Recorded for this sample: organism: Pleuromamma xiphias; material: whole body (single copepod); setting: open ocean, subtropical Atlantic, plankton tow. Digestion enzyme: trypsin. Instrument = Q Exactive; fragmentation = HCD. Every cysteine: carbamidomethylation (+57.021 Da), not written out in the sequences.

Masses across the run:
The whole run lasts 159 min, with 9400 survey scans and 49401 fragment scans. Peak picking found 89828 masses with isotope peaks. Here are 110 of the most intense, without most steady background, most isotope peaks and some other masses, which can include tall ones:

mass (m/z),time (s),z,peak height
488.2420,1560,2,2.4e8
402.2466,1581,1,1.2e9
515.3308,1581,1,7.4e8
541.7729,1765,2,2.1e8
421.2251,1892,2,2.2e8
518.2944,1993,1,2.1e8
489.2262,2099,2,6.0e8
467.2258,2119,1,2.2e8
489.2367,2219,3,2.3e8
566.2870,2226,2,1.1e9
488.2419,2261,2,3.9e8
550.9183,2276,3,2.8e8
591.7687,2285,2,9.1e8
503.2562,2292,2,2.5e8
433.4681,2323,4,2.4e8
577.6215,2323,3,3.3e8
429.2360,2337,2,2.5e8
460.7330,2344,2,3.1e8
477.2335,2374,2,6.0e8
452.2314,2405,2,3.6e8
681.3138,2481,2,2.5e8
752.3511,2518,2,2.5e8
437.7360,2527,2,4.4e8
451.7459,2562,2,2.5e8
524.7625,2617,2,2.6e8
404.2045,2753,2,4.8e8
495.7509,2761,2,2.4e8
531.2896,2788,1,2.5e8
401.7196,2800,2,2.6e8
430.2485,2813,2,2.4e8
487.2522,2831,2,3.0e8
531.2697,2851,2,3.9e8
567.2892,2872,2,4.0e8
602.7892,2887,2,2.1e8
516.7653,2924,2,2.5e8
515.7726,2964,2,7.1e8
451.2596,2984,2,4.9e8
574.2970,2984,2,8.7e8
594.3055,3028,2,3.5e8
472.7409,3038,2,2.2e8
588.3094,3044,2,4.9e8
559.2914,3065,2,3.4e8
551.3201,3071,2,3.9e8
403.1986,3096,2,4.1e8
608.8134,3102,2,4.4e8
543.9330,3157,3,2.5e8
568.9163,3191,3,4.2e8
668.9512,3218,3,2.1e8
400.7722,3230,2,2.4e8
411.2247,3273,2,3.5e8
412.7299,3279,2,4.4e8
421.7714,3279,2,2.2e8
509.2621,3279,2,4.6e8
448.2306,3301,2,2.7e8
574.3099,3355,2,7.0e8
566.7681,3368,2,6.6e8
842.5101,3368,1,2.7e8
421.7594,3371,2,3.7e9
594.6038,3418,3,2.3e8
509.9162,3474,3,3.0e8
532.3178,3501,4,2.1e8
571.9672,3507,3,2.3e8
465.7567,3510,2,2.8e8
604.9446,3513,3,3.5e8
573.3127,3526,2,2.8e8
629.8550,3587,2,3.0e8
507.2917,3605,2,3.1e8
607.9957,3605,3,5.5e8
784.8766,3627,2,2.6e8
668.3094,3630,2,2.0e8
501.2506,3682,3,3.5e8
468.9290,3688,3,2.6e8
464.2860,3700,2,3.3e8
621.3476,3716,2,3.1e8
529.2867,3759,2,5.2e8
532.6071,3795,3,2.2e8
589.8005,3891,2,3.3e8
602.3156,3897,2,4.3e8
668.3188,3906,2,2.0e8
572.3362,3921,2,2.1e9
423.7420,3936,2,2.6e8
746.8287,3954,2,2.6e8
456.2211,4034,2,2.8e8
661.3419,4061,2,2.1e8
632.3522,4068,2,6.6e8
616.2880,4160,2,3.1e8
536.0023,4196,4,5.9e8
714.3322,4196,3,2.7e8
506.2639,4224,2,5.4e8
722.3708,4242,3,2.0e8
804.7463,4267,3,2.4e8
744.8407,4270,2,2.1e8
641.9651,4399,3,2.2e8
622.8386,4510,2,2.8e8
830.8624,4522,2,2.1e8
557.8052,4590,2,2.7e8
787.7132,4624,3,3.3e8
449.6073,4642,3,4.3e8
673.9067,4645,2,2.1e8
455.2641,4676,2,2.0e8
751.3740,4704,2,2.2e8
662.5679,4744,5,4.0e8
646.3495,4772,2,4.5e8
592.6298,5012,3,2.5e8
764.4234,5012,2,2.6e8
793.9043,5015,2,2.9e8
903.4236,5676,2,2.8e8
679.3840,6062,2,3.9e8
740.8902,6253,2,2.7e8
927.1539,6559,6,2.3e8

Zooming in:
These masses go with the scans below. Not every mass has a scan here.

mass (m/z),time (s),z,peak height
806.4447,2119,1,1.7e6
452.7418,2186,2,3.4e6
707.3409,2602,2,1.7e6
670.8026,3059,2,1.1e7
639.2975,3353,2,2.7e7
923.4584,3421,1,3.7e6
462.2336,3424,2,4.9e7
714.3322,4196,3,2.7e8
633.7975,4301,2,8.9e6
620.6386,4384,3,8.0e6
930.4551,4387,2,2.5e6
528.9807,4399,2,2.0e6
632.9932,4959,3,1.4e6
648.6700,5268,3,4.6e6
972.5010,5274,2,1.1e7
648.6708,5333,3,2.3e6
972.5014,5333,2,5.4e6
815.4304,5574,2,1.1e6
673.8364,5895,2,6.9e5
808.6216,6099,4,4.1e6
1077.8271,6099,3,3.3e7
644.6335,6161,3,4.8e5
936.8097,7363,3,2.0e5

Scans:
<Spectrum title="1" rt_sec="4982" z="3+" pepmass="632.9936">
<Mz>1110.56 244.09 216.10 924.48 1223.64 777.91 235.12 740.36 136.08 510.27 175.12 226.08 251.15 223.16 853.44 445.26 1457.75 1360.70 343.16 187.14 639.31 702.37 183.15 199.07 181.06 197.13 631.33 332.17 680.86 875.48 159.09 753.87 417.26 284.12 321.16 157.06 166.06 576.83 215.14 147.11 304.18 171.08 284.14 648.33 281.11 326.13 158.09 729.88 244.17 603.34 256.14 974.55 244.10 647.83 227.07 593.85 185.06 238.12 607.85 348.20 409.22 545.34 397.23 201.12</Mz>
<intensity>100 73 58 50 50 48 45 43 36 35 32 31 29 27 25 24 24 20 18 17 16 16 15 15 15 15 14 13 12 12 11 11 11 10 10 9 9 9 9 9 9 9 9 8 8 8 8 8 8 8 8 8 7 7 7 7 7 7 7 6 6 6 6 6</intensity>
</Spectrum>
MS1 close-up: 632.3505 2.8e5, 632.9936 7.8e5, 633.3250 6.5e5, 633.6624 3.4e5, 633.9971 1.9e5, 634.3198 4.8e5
Putative IDs:
#1 NEVPPHLWAITETAYR | 99%
What each peak is:
- y1, 175.12
- y3, 409.22
- y4, 510.27
- y5, 639.31
- y6, 740.36
- y7, 853.44
- y8, 924.48
- y9, 1110.56
- y10, 1223.64
- y11, 1360.70
- y11 2+, 680.86
- y12, 1457.75
- y13 2+, 777.91
- b2, 244.09
- b3, 343.16
- y1-NH3, 158.09
- y2-NH3, 321.16
- b2-H2O, 226.08
- b2-NH3, 227.07
- b3-NH3, 326.13
- a2, 216.10
- internal IT-CO, 187.14
- internal VP, 197.13
- internal IT, 215.14
- internal HL-CO, 223.16
- internal PH, 235.12
- internal HL, 251.15
- internal PPH, 332.17
- internal PHL, 348.20
- internal PPHL, 445.26
- internal PPHLW, 631.33
- internal PPHLWA, 702.37
- imm(Y), 136.08
- imm(W), 159.09

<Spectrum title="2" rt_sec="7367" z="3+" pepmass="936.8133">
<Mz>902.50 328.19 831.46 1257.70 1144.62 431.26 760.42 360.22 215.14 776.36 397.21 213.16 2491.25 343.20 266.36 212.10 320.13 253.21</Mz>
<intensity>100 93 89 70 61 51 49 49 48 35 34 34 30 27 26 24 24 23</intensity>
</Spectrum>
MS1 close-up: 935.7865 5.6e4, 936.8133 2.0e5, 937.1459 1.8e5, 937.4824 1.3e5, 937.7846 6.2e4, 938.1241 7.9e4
Putative IDs:
#1 LVDVSYGGENGFNQAIELAAESLANVK | 90%
What each peak is:
- y3, 360.22
- y4, 431.26
- y7, 760.42
- y8, 831.46
- y9, 902.50
- y11, 1144.62
- y12, 1257.70
- b2, 213.16
- b3, 328.19
- y3-NH3, 343.20

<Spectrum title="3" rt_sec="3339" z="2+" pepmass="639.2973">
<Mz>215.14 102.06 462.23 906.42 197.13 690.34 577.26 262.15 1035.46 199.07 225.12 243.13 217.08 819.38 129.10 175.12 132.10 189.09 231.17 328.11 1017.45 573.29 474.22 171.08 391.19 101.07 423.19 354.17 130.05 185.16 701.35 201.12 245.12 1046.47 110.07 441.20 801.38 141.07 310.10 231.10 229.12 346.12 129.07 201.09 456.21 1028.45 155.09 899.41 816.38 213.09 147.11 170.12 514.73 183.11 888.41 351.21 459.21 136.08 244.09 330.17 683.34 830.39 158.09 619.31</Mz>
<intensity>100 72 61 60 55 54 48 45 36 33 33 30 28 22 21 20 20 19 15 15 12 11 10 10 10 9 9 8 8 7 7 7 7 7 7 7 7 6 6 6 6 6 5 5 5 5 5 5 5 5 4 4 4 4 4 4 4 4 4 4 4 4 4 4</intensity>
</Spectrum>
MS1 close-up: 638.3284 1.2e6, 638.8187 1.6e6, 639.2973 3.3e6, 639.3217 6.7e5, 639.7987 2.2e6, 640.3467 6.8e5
Putative IDs:
#1 ELESELDAESR | 99%
What each peak is:
- y1, 175.12
- y2, 262.15
- y3, 391.19
- y4, 462.23
- y5, 577.26
- y6, 690.34
- y7, 819.38
- y8, 906.42
- y9, 1035.46
- b2, 243.13
- b4, 459.21
- y1-NH3, 158.09
- y2-NH3, 245.12
- y7-H2O, 801.38
- y8-H2O, 888.41
- y9-H2O, 1017.45
- b2-H2O, 225.12
- b3-H2O, 354.17
- b4-H2O, 441.20
- a1, 102.06
- a2, 215.14
- internal ES-CO, 189.09
- internal ES-H2O, 199.07
- internal AE, 201.09
- internal LD-CO, 201.12
- internal ES, 217.08
- internal LD, 229.12
- internal ESE-H2O, 328.11
- internal LES, 330.17
- internal ESE, 346.12

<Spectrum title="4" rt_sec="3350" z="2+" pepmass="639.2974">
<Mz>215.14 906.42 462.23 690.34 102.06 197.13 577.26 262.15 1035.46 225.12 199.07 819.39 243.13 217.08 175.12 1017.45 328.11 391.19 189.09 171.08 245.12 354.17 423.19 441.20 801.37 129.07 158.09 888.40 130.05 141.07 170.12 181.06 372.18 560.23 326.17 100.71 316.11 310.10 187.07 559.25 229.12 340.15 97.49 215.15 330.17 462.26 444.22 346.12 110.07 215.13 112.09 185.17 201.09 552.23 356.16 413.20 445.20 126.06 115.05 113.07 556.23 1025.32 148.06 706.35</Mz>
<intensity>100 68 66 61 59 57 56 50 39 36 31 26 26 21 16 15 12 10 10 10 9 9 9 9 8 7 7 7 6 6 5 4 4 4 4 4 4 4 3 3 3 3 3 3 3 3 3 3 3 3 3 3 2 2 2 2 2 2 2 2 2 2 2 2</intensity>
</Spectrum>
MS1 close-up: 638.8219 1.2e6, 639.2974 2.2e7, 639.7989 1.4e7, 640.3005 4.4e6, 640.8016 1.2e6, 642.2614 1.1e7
Same precursor as scan 3 and at about the same time. Recurring here: scan 3's y2, y3, y4, y5, y6, y7, y8 and y9.
Putative IDs:
#1 ELESELDAESR | 99%
What each peak is:
- y1, 175.12
- y2, 262.15
- y3, 391.19
- y4, 462.23
- y5, 577.26
- y6, 690.34
- y7, 819.39
- y8, 906.42
- y9, 1035.46
- b2, 243.13
- b3, 372.18
- y1-NH3, 158.09
- y2-NH3, 245.12
- y4-H2O, 444.22
- y4-NH3, 445.20
- y5-H2O, 559.25
- y5-NH3, 560.23
- y7-H2O, 801.37
- y8-H2O, 888.40
- y9-H2O, 1017.45
- b2-H2O, 225.12
- b3-H2O, 354.17
- b4-H2O, 441.20
- a1, 102.06
- a2, 215.14
- internal DA, 187.07
- internal ES-CO, 189.09
- internal ES-H2O, 199.07
- internal AE, 201.09
- internal ES, 217.08
- internal LD, 229.12
- internal DAE, 316.11
- internal ESE-H2O, 328.11
- internal LES, 330.17
- internal ESE, 346.12
- imm(R-NH3), 112.09

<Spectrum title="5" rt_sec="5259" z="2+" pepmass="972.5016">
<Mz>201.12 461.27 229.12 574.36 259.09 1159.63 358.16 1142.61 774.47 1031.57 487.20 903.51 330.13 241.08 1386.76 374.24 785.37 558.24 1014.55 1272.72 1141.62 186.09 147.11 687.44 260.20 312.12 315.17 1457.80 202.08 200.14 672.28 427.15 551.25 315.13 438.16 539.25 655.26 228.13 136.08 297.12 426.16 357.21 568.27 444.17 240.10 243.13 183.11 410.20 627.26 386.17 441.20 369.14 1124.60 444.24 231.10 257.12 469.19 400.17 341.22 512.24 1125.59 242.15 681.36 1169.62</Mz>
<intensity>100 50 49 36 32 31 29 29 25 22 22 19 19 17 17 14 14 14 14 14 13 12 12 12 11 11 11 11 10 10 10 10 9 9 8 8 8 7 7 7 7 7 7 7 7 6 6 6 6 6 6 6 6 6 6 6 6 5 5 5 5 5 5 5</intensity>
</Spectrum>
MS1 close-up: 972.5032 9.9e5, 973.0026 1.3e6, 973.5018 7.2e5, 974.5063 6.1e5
Putative IDs:
#1 DIEEANIQQESILSNLK | 99%
What each peak is:
- y1, 147.11
- y2, 260.20
- y3, 374.24
- y4, 461.27
- y5, 574.36
- y6, 687.44
- y7, 774.47
- y8, 903.51
- y9, 1031.57
- y10, 1159.63
- y11, 1272.72
- y12, 1386.76
- y13, 1457.80
- b2, 229.12
- b3, 358.16
- b4, 487.20
- b5, 558.24
- b6, 672.28
- b7, 785.37
- y3-NH3, 357.21
- y4-NH3, 444.24
- y9-NH3, 1014.55
- y10-H2O, 1141.62
- y10-NH3, 1142.61
- b4-H2O, 469.19
- b6-NH3, 655.26
- a2, 201.12
- internal AN, 186.09
- internal NI-CO, 200.14
- internal SN, 202.08
- internal NI, 228.13
- internal EE-CO, 231.10
- internal EE-H2O, 241.08
- internal IQ, 242.15
- internal IE, 243.13
- internal QQ, 257.12
- internal EE, 259.09
- internal EAN-H2O, 297.12
- internal EEA-H2O, 312.12
- internal EAN, 315.13
- internal LSN, 315.17
- internal EEA, 330.13
- internal QQE, 386.17
- internal EEAN, 444.17

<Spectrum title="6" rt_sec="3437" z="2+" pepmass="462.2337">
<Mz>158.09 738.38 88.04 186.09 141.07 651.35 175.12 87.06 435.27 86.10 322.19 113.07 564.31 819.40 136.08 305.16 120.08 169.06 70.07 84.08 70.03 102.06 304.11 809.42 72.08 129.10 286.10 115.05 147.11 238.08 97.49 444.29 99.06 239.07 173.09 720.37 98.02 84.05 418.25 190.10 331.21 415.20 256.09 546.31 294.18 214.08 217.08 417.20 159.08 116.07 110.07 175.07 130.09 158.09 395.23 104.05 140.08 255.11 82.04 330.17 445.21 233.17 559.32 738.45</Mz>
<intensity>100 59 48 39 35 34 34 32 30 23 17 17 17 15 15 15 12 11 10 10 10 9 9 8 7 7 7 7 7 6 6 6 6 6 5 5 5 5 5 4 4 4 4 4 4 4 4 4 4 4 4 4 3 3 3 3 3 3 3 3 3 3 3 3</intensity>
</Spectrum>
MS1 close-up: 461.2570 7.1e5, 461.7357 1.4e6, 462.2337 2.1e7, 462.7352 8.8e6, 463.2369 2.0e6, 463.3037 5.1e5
Putative IDs:
#1 NASSELFR | 99%
What each peak is:
- y1, 175.12
- y2, 322.19
- y3, 435.27
- y4, 564.31
- y5, 651.35
- y6, 738.38
- y7, 809.42
- b2, 186.09
- y2-NH3, 305.16
- y3-NH3, 418.25
- y4-H2O, 546.31
- y6-H2O, 720.37
- b2-NH3, 169.06
- b3-H2O, 255.11
- b3-NH3, 256.09
- a1, 87.06
- a2, 158.09
- internal AS-H2O, 141.07
- internal AS, 159.08
- internal SS, 175.07
- internal SE, 217.08
- internal SSE-H2O, 286.10
- internal SSE, 304.11
- internal SEL, 330.17
- internal SSEL, 417.20
- imm(E-H2O), 84.05
- imm(L/I), 86.10
- imm(E), 102.06
- imm(F), 120.08

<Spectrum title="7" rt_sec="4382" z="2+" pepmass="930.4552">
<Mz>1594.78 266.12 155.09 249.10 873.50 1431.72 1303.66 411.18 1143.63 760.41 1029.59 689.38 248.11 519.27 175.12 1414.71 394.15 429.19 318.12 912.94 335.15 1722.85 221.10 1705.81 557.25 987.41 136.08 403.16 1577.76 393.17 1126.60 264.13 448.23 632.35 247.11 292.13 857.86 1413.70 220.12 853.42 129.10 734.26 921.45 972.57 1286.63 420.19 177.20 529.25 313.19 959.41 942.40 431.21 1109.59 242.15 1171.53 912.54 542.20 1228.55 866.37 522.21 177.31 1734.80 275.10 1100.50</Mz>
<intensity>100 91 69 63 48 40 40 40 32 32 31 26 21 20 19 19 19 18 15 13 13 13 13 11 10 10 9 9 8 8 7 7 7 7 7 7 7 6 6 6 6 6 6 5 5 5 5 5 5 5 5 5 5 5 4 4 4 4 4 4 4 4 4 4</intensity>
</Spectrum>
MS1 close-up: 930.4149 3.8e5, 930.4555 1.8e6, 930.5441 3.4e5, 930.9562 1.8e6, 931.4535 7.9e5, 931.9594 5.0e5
Putative IDs:
#1 HQYQCNGVLAGIAICR | 99%
What each peak is:
- y1, 175.12
- y2, 335.15
- y3, 448.23
- y4, 519.27
- y5, 632.35
- y6, 689.38
- y7, 760.41
- y8, 873.50
- y9, 972.57
- y10, 1029.59
- y11, 1143.63
- y12, 1303.66
- y13, 1431.72
- y14, 1594.78
- y15, 1722.85
- b2, 266.12
- b3, 429.19
- b4, 557.25
- b8, 987.41
- b9, 1100.50
- b10, 1171.53
- b11, 1228.55
- y2-NH3, 318.12
- y3-NH3, 431.21
- y11-NH3, 1126.60
- y12-NH3, 1286.63
- y13-NH3, 1414.71
- y14-NH3, 1577.76
- y15-NH3, 1705.81
- b2-H2O, 248.11
- b2-NH3, 249.10
- b3-H2O, 411.18
- a4, 529.25
- a8, 959.41
- parent-H2O 2+, 921.45
- internal LAG, 242.15
- internal QY-CO, 264.13
- internal QY, 292.13
- internal AGIA, 313.19
- internal QYQ, 420.19
- imm(Y), 136.08

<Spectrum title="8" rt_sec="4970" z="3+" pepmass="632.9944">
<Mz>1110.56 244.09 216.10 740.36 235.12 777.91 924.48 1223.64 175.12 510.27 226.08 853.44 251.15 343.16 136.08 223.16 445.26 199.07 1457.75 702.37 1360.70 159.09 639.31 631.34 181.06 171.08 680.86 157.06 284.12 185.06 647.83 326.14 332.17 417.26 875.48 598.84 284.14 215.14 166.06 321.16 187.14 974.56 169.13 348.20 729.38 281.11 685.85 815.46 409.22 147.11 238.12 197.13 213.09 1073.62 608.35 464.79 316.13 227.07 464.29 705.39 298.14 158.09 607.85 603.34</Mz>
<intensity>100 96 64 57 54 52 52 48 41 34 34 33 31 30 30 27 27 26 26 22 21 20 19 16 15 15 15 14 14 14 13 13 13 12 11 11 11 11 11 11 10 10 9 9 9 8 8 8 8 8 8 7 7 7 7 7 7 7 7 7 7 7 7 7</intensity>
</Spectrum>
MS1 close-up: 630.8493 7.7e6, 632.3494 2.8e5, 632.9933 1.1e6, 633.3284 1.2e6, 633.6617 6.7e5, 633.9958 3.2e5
The same precursor as scan 1 and at about the same time. The peaks in common include that scan's y7, y8, y9, y10, y11, y11 2+, y12 and y13 2+.
Putative IDs:
#1 NEVPPHLWAITETAYR | 99%
What each peak is:
- y1, 175.12
- y3, 409.22
- y4, 510.27
- y5, 639.31
- y6, 740.36
- y7, 853.44
- y8, 924.48
- y9, 1110.56
- y10, 1223.64
- y11, 1360.70
- y11 2+, 680.86
- y12, 1457.75
- y12 2+, 729.38
- y13 2+, 777.91
- b2, 244.09
- b3, 343.16
- y1-NH3, 158.09
- y2-NH3, 321.16
- b2-H2O, 226.08
- b2-NH3, 227.07
- b3-NH3, 326.14
- b12-NH3 2+, 685.85
- a2, 216.10
- internal VP-CO, 169.13
- internal IT-CO, 187.14
- internal VP, 197.13
- internal IT, 215.14
- internal HL-CO, 223.16
- internal PH, 235.12
- internal HL, 251.15
- internal PPH, 332.17
- internal PHL, 348.20
- internal PPHL, 445.26
- internal PPHLW, 631.34
- internal PPHLWA, 702.37
- imm(Y), 136.08
- imm(W), 159.09

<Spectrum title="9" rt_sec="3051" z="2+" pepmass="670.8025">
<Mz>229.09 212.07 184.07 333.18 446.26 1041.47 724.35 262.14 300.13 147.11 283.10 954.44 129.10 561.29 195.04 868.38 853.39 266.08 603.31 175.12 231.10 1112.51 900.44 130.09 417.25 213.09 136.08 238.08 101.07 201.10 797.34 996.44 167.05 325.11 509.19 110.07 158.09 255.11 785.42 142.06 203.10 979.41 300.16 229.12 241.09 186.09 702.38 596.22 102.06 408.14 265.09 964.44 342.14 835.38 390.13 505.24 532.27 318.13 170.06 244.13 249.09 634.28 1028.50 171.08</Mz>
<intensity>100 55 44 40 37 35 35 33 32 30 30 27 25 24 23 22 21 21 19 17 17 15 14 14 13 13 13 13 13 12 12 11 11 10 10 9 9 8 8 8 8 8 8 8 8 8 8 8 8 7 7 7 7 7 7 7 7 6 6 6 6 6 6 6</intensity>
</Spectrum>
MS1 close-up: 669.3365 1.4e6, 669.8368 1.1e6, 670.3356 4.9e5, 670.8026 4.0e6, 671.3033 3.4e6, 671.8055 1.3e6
Putative IDs:
#1 NNASTEYDIADK | 99%
What each peak is:
- y1, 147.11
- y2, 262.14
- y3, 333.18
- y4, 446.26
- y5, 561.29
- y6, 724.35
- y7, 853.39
- y8, 954.44
- y9, 1041.47
- y10, 1112.51
- b2, 229.09
- b3, 300.13
- y1-H2O, 129.10
- y1-NH3, 130.09
- y2-H2O, 244.13
- y7-H2O, 835.38
- b2-NH3, 212.07
- b3-NH3, 283.10
- a2, 201.10
- internal NA-CO, 158.09
- internal NA, 186.09
- internal TE-CO, 203.10
- internal TE-H2O, 213.09
- internal DI, 229.12
- internal TE, 231.10
- internal DIA, 300.16
- internal STE, 318.13
- internal EYD-H2O, 390.13
- internal EYD, 408.14
- internal TEYD, 509.19
- imm(E), 102.06
- imm(Y), 136.08

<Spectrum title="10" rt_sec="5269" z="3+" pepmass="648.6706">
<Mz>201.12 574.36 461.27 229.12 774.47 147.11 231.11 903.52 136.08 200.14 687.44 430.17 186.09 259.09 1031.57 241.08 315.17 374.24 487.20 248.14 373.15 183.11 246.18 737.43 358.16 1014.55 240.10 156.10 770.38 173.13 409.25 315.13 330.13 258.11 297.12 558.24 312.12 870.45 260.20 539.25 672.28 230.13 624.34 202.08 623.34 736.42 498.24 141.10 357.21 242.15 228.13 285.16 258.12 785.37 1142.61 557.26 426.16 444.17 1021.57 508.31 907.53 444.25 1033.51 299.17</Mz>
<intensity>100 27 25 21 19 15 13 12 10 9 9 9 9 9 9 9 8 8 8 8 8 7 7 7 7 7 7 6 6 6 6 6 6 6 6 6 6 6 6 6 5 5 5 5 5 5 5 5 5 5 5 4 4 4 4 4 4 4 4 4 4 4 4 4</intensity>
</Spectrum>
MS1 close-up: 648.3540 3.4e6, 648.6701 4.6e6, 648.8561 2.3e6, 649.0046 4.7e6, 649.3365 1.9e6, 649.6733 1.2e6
Same neutral mass as scan 5, at another charge and at about the same time. Shared peaks include that scan's y2, y3, y4, y5, y6, y7, y8 and y9.
Putative IDs:
#1 DIEEANIQQESILSNLK | 99%
What each peak is:
- y1, 147.11
- y2, 260.20
- y3, 374.24
- y4, 461.27
- y5, 574.36
- y6, 687.44
- y7, 774.47
- y8, 903.52
- y9, 1031.57
- b2, 229.12
- b3, 358.16
- b4, 487.20
- b5, 558.24
- b6, 672.28
- b7, 785.37
- y3-NH3, 357.21
- y4-NH3, 444.25
- y9-NH3, 1014.55
- y10-NH3, 1142.61
- a2, 201.12
- internal AN, 186.09
- internal NI-CO, 200.14
- internal SN, 202.08
- internal NI, 228.13
- internal QE-H2O, 240.10
- internal EE-H2O, 241.08
- internal IQ, 242.15
- internal QE, 258.11
- internal EE, 259.09
- internal EAN-H2O, 297.12
- internal ANI, 299.17
- internal EEA-H2O, 312.12
- internal EAN, 315.13
- internal LSN, 315.17
- internal EEA, 330.13
- internal EEAN, 444.17

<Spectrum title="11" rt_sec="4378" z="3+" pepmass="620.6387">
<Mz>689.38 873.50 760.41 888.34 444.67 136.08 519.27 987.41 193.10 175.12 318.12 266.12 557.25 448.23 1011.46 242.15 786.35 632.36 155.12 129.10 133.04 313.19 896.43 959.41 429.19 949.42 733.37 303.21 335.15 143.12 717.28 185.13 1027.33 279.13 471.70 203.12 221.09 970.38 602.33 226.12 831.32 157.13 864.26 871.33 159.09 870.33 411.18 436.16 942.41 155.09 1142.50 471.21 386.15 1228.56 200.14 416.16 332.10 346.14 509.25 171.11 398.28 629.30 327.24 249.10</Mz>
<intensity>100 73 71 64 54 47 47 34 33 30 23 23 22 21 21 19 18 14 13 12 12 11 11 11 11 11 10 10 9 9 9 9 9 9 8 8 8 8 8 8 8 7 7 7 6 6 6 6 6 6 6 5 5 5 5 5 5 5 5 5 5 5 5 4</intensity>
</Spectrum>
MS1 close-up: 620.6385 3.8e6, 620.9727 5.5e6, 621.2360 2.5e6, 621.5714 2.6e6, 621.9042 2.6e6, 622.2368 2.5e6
Same neutral mass as scan 7, in a different charge state and at about the same time. Shared peaks include that scan's y1, y2, y3, y4, y5, y6, y7 and y8.
Putative IDs:
#1 HQYQCNGVLAGIAICR | 99%
What each peak is:
- y1, 175.12
- y2, 335.15
- y3, 448.23
- y4, 519.27
- y5, 632.36
- y6, 689.38
- y7, 760.41
- y8, 873.50
- b2, 266.12
- b3, 429.19
- b4, 557.25
- b4 2+, 279.13
- b5, 717.28
- b6, 831.32
- b6 2+, 416.16
- b7, 888.34
- b7 2+, 444.67
- b8, 987.41
- b11, 1228.56
- y2-NH3, 318.12
- b2-NH3, 249.10
- b3-H2O, 411.18
- b7-H2O, 870.33
- b7-NH3 2+, 436.16
- b8-NH3, 970.38
- a8, 959.41
- internal GI-CO, 143.12
- internal LA-CO, 157.13
- internal GI, 171.11
- internal LA, 185.13
- internal LAG, 242.15
- internal AGIA, 313.19
- internal CNG, 332.10
- imm(C(cam)), 133.04
- imm(Y), 136.08

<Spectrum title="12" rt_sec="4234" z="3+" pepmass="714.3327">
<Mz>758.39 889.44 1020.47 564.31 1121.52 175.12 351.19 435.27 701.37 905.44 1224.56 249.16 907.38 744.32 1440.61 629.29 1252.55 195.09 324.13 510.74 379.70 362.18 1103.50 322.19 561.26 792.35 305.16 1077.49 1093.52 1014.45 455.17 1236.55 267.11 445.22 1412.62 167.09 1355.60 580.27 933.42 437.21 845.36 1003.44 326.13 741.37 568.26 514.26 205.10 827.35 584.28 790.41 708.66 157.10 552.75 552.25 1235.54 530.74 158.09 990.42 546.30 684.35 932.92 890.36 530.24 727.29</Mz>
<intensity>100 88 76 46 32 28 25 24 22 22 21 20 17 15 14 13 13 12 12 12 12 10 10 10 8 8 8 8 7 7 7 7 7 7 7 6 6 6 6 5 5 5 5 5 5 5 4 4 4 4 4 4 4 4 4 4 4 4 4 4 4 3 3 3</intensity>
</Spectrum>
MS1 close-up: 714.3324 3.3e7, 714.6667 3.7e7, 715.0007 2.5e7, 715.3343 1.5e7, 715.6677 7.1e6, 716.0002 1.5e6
Putative IDs: unassigned

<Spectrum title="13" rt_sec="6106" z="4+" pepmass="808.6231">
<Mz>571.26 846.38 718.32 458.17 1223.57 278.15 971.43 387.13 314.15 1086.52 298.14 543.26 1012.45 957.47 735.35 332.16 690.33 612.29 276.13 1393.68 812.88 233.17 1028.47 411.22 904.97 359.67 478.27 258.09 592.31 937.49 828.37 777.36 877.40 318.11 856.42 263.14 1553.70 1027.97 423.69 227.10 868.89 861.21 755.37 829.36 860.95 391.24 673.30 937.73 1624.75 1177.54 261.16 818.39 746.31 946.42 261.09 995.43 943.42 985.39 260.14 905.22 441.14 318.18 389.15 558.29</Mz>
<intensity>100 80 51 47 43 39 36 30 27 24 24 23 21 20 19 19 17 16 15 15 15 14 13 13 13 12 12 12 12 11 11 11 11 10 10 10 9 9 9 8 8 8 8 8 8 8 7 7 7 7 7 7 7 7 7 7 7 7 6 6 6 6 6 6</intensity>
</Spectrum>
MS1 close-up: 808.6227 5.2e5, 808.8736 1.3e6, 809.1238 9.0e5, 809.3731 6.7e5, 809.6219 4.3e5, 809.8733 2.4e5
Putative IDs:
#1 CPEALFQPSFLGMEACGIHETTYNSIMK | 99%
What each peak is:
- y2, 278.15
- y3, 391.24
- y4, 478.27
- y5, 592.31
- y6, 755.37
- y7, 856.42
- y8, 957.47
- y9, 1086.52
- y10, 1223.57
- y10 2+, 612.29
- y12, 1393.68
- y13, 1553.70
- y13 2+, 777.36
- y14, 1624.75
- y14 2+, 812.88
- y15 2+, 877.40
- y17 2+, 971.43
- y18 2+, 1027.97
- b2, 258.09
- b3, 387.13
- b4, 458.17
- b5, 571.26
- b6, 718.32
- b7, 846.38
- b10, 1177.54
- y2-H2O, 260.14
- y15-NH3 2+, 868.89
- b7-H2O, 828.37
- b7-NH3, 829.36
- b9-H2O, 1012.45
- a5, 543.26
- a6, 690.33
- a7, 818.39
- internal PE, 227.10
- internal LF-CO, 233.17
- internal ME, 261.09
- internal LF, 261.16
- internal FQ, 276.13
- internal PEA, 298.14
- internal PSF-H2O, 314.15
- internal GME, 318.11
- internal FLG, 318.18
- internal PSF, 332.16
- internal GMEA, 389.15
- internal PEAL, 411.22
- internal PEALF, 558.29
- y18 2+ isotope, 1028.47

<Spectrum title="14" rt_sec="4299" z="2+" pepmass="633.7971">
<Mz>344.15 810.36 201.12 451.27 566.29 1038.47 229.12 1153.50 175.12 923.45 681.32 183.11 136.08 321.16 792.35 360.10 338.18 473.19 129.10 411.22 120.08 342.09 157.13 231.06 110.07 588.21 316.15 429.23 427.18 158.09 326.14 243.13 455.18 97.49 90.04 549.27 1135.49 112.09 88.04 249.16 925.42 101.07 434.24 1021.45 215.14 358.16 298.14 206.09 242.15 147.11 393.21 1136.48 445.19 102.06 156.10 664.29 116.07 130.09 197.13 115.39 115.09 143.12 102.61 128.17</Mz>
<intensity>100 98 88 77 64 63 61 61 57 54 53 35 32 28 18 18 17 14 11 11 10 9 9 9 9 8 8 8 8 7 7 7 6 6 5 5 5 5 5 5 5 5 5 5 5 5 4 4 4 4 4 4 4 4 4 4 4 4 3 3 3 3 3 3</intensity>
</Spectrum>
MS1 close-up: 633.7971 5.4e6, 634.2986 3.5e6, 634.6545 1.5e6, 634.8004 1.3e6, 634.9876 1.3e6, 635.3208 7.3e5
Putative IDs:
#1 IDDIEDDIYR | 99%
What each peak is:
- y1, 175.12
- y2, 338.18
- y3, 451.27
- y4, 566.29
- y5, 681.32
- y6, 810.36
- y7, 923.45
- y8, 1038.47
- y9, 1153.50
- b2, 229.12
- b3, 344.15
- y1-NH3, 158.09
- y2-NH3, 321.16
- y3-NH3, 434.24
- y4-NH3, 549.27
- y5-NH3, 664.29
- y6-H2O, 792.35
- y8-NH3, 1021.45
- y9-H2O, 1135.49
- y9-NH3, 1136.48
- b3-H2O, 326.14
- a2, 201.12
- a3, 316.15
- internal IE-CO, 215.14
- internal DD, 231.06
- internal IE, 243.13
- internal EDD-H2O, 342.09
- internal DIE, 358.16
- internal EDD, 360.10
- internal DDIE, 473.19
- imm(D), 88.04
- imm(E), 102.06
- imm(R-NH3), 112.09
- imm(Y), 136.08

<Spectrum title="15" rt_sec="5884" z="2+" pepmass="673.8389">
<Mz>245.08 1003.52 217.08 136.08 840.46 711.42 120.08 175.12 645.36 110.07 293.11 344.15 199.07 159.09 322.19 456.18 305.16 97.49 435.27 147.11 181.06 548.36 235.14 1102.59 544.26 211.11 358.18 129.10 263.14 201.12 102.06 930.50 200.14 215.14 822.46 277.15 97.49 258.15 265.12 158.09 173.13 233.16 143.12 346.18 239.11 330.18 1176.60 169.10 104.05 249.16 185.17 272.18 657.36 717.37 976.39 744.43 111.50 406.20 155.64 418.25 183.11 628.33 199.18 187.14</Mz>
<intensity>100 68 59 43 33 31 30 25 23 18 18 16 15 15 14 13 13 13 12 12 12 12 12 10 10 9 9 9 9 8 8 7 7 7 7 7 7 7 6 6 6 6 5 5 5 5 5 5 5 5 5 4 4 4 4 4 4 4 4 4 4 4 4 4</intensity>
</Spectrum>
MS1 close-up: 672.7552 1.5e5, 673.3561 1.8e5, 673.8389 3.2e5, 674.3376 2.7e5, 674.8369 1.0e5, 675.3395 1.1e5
Putative IDs:
#1 DEVYEYIIFR | 99%
What each peak is:
- y1, 175.12
- y2, 322.19
- y3, 435.27
- y4, 548.36
- y5, 711.42
- y6, 840.46
- y7, 1003.52
- y8, 1102.59
- b2, 245.08
- b3, 344.15
- y1-NH3, 158.09
- y2-NH3, 305.16
- y3-NH3, 418.25
- y6-H2O, 822.46
- a2, 217.08
- internal VY-CO, 235.14
- internal YI-CO, 249.16
- internal VY, 263.14
- internal YE-CO, 265.12
- internal YI, 277.15
- internal YE, 293.11
- internal EYI, 406.20
- internal YEY, 456.18
- imm(E), 102.06
- imm(F), 120.08
- imm(Y), 136.08

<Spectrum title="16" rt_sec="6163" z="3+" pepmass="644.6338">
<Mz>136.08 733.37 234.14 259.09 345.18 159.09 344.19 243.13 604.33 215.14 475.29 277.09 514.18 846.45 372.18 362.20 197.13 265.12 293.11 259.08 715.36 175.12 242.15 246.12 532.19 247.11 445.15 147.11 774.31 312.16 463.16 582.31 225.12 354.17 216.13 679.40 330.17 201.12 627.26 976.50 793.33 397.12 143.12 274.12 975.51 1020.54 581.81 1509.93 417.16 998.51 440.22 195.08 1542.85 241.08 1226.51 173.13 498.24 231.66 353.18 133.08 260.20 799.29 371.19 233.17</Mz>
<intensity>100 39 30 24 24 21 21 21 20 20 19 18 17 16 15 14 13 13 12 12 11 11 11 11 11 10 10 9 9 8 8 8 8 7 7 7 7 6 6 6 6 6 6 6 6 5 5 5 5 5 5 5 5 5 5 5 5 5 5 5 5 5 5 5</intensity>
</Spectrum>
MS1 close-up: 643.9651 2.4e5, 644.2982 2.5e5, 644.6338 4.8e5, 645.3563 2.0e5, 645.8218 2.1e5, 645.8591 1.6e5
Putative IDs: no reliable match

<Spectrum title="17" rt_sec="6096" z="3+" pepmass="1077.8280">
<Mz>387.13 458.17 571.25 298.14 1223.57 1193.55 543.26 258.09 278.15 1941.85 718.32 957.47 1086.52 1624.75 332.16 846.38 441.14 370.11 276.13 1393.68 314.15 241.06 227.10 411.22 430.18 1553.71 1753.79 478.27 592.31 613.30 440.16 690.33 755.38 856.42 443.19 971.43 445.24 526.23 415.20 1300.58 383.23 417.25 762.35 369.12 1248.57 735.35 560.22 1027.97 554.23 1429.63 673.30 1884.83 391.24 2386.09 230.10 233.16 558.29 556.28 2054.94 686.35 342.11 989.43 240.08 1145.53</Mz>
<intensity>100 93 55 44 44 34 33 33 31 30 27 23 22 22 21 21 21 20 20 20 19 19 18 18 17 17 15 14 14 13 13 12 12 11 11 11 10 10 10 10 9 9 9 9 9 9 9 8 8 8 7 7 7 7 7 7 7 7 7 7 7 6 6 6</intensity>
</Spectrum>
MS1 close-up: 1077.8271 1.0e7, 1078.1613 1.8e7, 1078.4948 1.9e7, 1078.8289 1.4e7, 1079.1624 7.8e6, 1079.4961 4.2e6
The same neutral mass as scan 13, at another charge and at about the same time. Shared peaks include that scan's y8, y9, y10, y12, y13, y14, y17 2+ and y18 2+.
Putative IDs:
#1 CPEALFQPSFLGMEACGIHETTYNSIMK | 99%
What each peak is:
- y2, 278.15
- y3, 391.24
- y4, 478.27
- y5, 592.31
- y6, 755.38
- y7, 856.42
- y8, 957.47
- y9, 1086.52
- y10, 1223.57
- y12, 1393.68
- y13, 1553.71
- y14, 1624.75
- y15, 1753.79
- y16, 1884.83
- y17, 1941.85
- y17 2+, 971.43
- y18, 2054.94
- y18 2+, 1027.97
- y21, 2386.09
- y21 2+, 1193.55
- b2, 258.09
- b3, 387.13
- b4, 458.17
- b5, 571.25
- b6, 718.32
- b7, 846.38
- y22-H2O 2+, 1248.57
- b2-H2O, 240.08
- b3-H2O, 369.12
- b4-H2O, 440.16
- a2, 230.10
- a4, 430.18
- a5, 543.26
- a6, 690.33
- internal PE, 227.10
- internal FQ, 276.13
- internal PEA, 298.14
- internal PSF-H2O, 314.15
- internal PSF, 332.16
- internal PEAL, 411.22
- internal PSFL, 445.24
- internal PEALF, 558.29
- internal PEALFQ, 686.35

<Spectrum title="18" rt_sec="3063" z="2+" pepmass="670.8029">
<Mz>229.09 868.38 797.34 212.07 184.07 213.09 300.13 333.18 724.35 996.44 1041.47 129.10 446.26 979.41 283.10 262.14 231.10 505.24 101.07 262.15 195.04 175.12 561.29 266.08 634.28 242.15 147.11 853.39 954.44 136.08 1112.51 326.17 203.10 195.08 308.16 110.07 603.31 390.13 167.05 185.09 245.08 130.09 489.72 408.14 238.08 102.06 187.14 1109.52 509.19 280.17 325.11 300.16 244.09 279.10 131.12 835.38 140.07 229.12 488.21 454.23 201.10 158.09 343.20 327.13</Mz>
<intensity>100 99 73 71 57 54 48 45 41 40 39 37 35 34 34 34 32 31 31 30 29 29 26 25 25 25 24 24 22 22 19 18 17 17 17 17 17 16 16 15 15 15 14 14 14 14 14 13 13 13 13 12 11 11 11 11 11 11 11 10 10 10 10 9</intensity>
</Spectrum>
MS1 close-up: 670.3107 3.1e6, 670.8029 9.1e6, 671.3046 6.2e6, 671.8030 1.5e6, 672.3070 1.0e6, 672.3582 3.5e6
The same precursor as scan 9 and at about the same time. Recurring here: that scan's y3, y4, y5, y6, y7, y8, y9 and y10.
Putative IDs:
#1 NNASTEYDIADK | 99%
What each peak is:
- y1, 147.11
- y2, 262.14
- y3, 333.18
- y4, 446.26
- y5, 561.29
- y6, 724.35
- y7, 853.39
- y8, 954.44
- y9, 1041.47
- y10, 1112.51
- b2, 229.09
- b3, 300.13
- b5, 488.21
- y1-H2O, 129.10
- y1-NH3, 130.09
- y7-H2O, 835.38
- b2-NH3, 212.07
- b3-NH3, 283.10
- a2, 201.10
- internal DIA, 300.16
- internal EYD-H2O, 390.13
- internal EYD, 408.14
- internal TEYD, 509.19
- imm(E), 102.06
- imm(Y), 136.08

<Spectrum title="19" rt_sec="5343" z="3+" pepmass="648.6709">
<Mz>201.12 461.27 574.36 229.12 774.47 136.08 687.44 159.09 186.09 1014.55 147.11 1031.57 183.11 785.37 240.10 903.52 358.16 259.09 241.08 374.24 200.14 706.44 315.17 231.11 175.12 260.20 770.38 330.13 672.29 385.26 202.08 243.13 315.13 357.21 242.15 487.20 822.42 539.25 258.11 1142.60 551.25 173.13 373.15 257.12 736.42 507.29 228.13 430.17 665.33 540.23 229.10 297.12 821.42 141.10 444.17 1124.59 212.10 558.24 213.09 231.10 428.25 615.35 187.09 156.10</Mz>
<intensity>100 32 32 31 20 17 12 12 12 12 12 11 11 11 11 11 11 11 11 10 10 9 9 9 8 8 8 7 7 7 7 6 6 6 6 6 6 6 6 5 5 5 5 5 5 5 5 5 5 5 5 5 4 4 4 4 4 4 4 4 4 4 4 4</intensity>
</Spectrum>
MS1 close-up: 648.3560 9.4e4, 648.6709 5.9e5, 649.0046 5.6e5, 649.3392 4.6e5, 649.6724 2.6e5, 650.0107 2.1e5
The same precursor as scan 10. The peaks in common include scan 10's y2, y3, y4, y5, y6, y7, y8 and y9.
Putative IDs:
#1 DIEEANIQQESILSNLK | 99%
What each peak is:
- y1, 147.11
- y2, 260.20
- y3, 374.24
- y4, 461.27
- y5, 574.36
- y6, 687.44
- y7, 774.47
- y8, 903.52
- y9, 1031.57
- b2, 229.12
- b3, 358.16
- b4, 487.20
- b5, 558.24
- b6, 672.29
- b7, 785.37
- y3-NH3, 357.21
- y9-NH3, 1014.55
- y9-H2O 2+, 507.29
- y10-NH3, 1142.60
- b5-H2O, 540.23
- a2, 201.12
- internal AN, 186.09
- internal NI-CO, 200.14
- internal SN, 202.08
- internal NI, 228.13
- internal EE-CO, 231.10
- internal QE-H2O, 240.10
- internal EE-H2O, 241.08
- internal IQ, 242.15
- internal IE, 243.13
- internal QQ, 257.12
- internal QE, 258.11
- internal EE, 259.09
- internal EAN-H2O, 297.12
- internal EAN, 315.13
- internal LSN, 315.17
- internal EEA, 330.13
- internal ILSN, 428.25
- internal EEAN, 444.17

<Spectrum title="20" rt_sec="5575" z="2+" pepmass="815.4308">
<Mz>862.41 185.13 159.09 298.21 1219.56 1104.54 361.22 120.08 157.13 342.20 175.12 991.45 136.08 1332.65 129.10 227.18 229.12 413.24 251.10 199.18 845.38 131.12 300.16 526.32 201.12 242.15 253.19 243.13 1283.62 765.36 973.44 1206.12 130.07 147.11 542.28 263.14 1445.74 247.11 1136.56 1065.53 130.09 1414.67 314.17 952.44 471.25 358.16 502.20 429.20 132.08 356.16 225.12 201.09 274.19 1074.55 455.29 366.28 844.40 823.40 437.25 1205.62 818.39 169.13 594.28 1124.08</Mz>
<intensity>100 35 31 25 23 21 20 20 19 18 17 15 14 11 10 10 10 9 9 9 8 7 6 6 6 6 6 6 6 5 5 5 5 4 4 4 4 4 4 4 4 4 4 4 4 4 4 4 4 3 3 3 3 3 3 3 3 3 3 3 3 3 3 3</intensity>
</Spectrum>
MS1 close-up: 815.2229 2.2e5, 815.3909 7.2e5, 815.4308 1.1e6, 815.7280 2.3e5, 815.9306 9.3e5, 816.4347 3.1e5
Putative IDs:
#1 AILIDLEPGTMDSVR | 99%
What each peak is:
- y1, 175.12
- y2, 274.19
- y3, 361.22
- y7, 765.36
- y8, 862.41
- y9, 991.45
- y10, 1104.54
- y11, 1219.56
- y12, 1332.65
- y13, 1445.74
- b2, 185.13
- b3, 298.21
- b5, 526.32
- y8-H2O, 844.40
- y8-NH3, 845.38
- y9-H2O, 973.44
- a2, 157.13
- internal IL-CO, 199.18
- internal ID-CO, 201.12
- internal LE-H2O, 225.12
- internal IL, 227.18
- internal ID, 229.12
- internal LE, 243.13
- internal LID, 342.20
- internal DLE, 358.16
- internal ILID, 455.29
- internal IDLE, 471.25
- internal PGTMD, 502.20

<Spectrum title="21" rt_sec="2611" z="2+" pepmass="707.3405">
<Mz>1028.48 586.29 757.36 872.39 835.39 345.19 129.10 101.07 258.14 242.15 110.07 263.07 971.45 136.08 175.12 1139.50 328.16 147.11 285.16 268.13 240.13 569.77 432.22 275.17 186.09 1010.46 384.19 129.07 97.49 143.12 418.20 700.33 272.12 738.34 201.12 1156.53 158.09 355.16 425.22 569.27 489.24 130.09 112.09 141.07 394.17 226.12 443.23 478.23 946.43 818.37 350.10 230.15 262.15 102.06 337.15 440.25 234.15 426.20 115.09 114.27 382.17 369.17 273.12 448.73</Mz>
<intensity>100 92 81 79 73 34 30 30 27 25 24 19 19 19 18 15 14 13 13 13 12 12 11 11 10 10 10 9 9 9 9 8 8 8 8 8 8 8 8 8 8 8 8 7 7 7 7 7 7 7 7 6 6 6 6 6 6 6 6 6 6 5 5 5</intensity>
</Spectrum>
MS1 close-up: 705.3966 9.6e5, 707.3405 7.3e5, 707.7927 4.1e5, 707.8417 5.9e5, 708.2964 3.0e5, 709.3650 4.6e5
Putative IDs: no confident match

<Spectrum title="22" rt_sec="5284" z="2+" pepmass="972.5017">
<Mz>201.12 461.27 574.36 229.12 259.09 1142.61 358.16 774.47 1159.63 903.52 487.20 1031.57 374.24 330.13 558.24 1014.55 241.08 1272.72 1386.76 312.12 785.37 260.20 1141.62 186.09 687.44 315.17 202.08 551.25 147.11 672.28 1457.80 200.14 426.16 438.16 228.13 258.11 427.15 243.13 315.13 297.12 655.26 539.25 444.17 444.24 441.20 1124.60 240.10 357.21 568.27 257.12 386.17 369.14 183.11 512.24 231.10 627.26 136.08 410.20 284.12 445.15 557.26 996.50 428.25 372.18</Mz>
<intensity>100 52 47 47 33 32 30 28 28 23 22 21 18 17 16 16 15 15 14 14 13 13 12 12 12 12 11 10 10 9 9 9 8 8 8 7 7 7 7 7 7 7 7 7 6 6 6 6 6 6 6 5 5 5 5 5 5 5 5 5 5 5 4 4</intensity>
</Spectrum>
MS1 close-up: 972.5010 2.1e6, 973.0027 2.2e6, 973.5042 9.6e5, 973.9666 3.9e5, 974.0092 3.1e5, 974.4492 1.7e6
The same precursor as scan 5 and at about the same time. Recurring here: scan 5's y6, y7, y8, y9, y10, y11, y12 and y13.
Putative IDs:
#1 DIEEANIQQESILSNLK | 99%
What each peak is:
- y1, 147.11
- y2, 260.20
- y3, 374.24
- y4, 461.27
- y5, 574.36
- y6, 687.44
- y7, 774.47
- y8, 903.52
- y9, 1031.57
- y10, 1159.63
- y11, 1272.72
- y12, 1386.76
- y13, 1457.80
- b2, 229.12
- b3, 358.16
- b4, 487.20
- b5, 558.24
- b6, 672.28
- b7, 785.37
- y3-NH3, 357.21
- y4-NH3, 444.24
- y9-NH3, 1014.55
- y10-H2O, 1141.62
- y10-NH3, 1142.61
- b6-NH3, 655.26
- a2, 201.12
- internal AN, 186.09
- internal NI-CO, 200.14
- internal SN, 202.08
- internal NI, 228.13
- internal EE-CO, 231.10
- internal QE-H2O, 240.10
- internal EE-H2O, 241.08
- internal IE, 243.13
- internal QQ, 257.12
- internal QE, 258.11
- internal EE, 259.09
- internal EAN-H2O, 297.12
- internal EEA-H2O, 312.12
- internal EAN, 315.13
- internal LSN, 315.17
- internal EEA, 330.13
- internal IEE, 372.18
- internal QQE, 386.17
- internal ILSN, 428.25
- internal EEAN, 444.17

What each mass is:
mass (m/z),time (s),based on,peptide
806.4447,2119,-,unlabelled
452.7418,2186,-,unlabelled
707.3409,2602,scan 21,unlabelled
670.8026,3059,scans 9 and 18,NNASTEYDIADK
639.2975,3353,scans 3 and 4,ELESELDAESR
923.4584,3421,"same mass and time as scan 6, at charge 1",NASSELFR
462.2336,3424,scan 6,NASSELFR
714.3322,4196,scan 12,unlabelled
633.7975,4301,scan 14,IDDIEDDIYR
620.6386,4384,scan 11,HQYQCNGVLAGIAICR
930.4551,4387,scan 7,HQYQCNGVLAGIAICR
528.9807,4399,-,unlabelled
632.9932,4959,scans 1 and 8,NEVPPHLWAITETAYR
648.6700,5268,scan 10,DIEEANIQQESILSNLK
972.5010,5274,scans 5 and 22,DIEEANIQQESILSNLK
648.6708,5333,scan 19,DIEEANIQQESILSNLK
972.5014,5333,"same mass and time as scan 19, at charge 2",DIEEANIQQESILSNLK
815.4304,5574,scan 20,AILIDLEPGTMDSVR
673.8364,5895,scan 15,DEVYEYIIFR
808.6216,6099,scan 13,CPEALFQPSFLGMEACGIHETTYNSIMK
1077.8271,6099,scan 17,CPEALFQPSFLGMEACGIHETTYNSIMK
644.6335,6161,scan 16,unlabelled
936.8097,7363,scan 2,LVDVSYGGENGFNQAIELAAESLANVK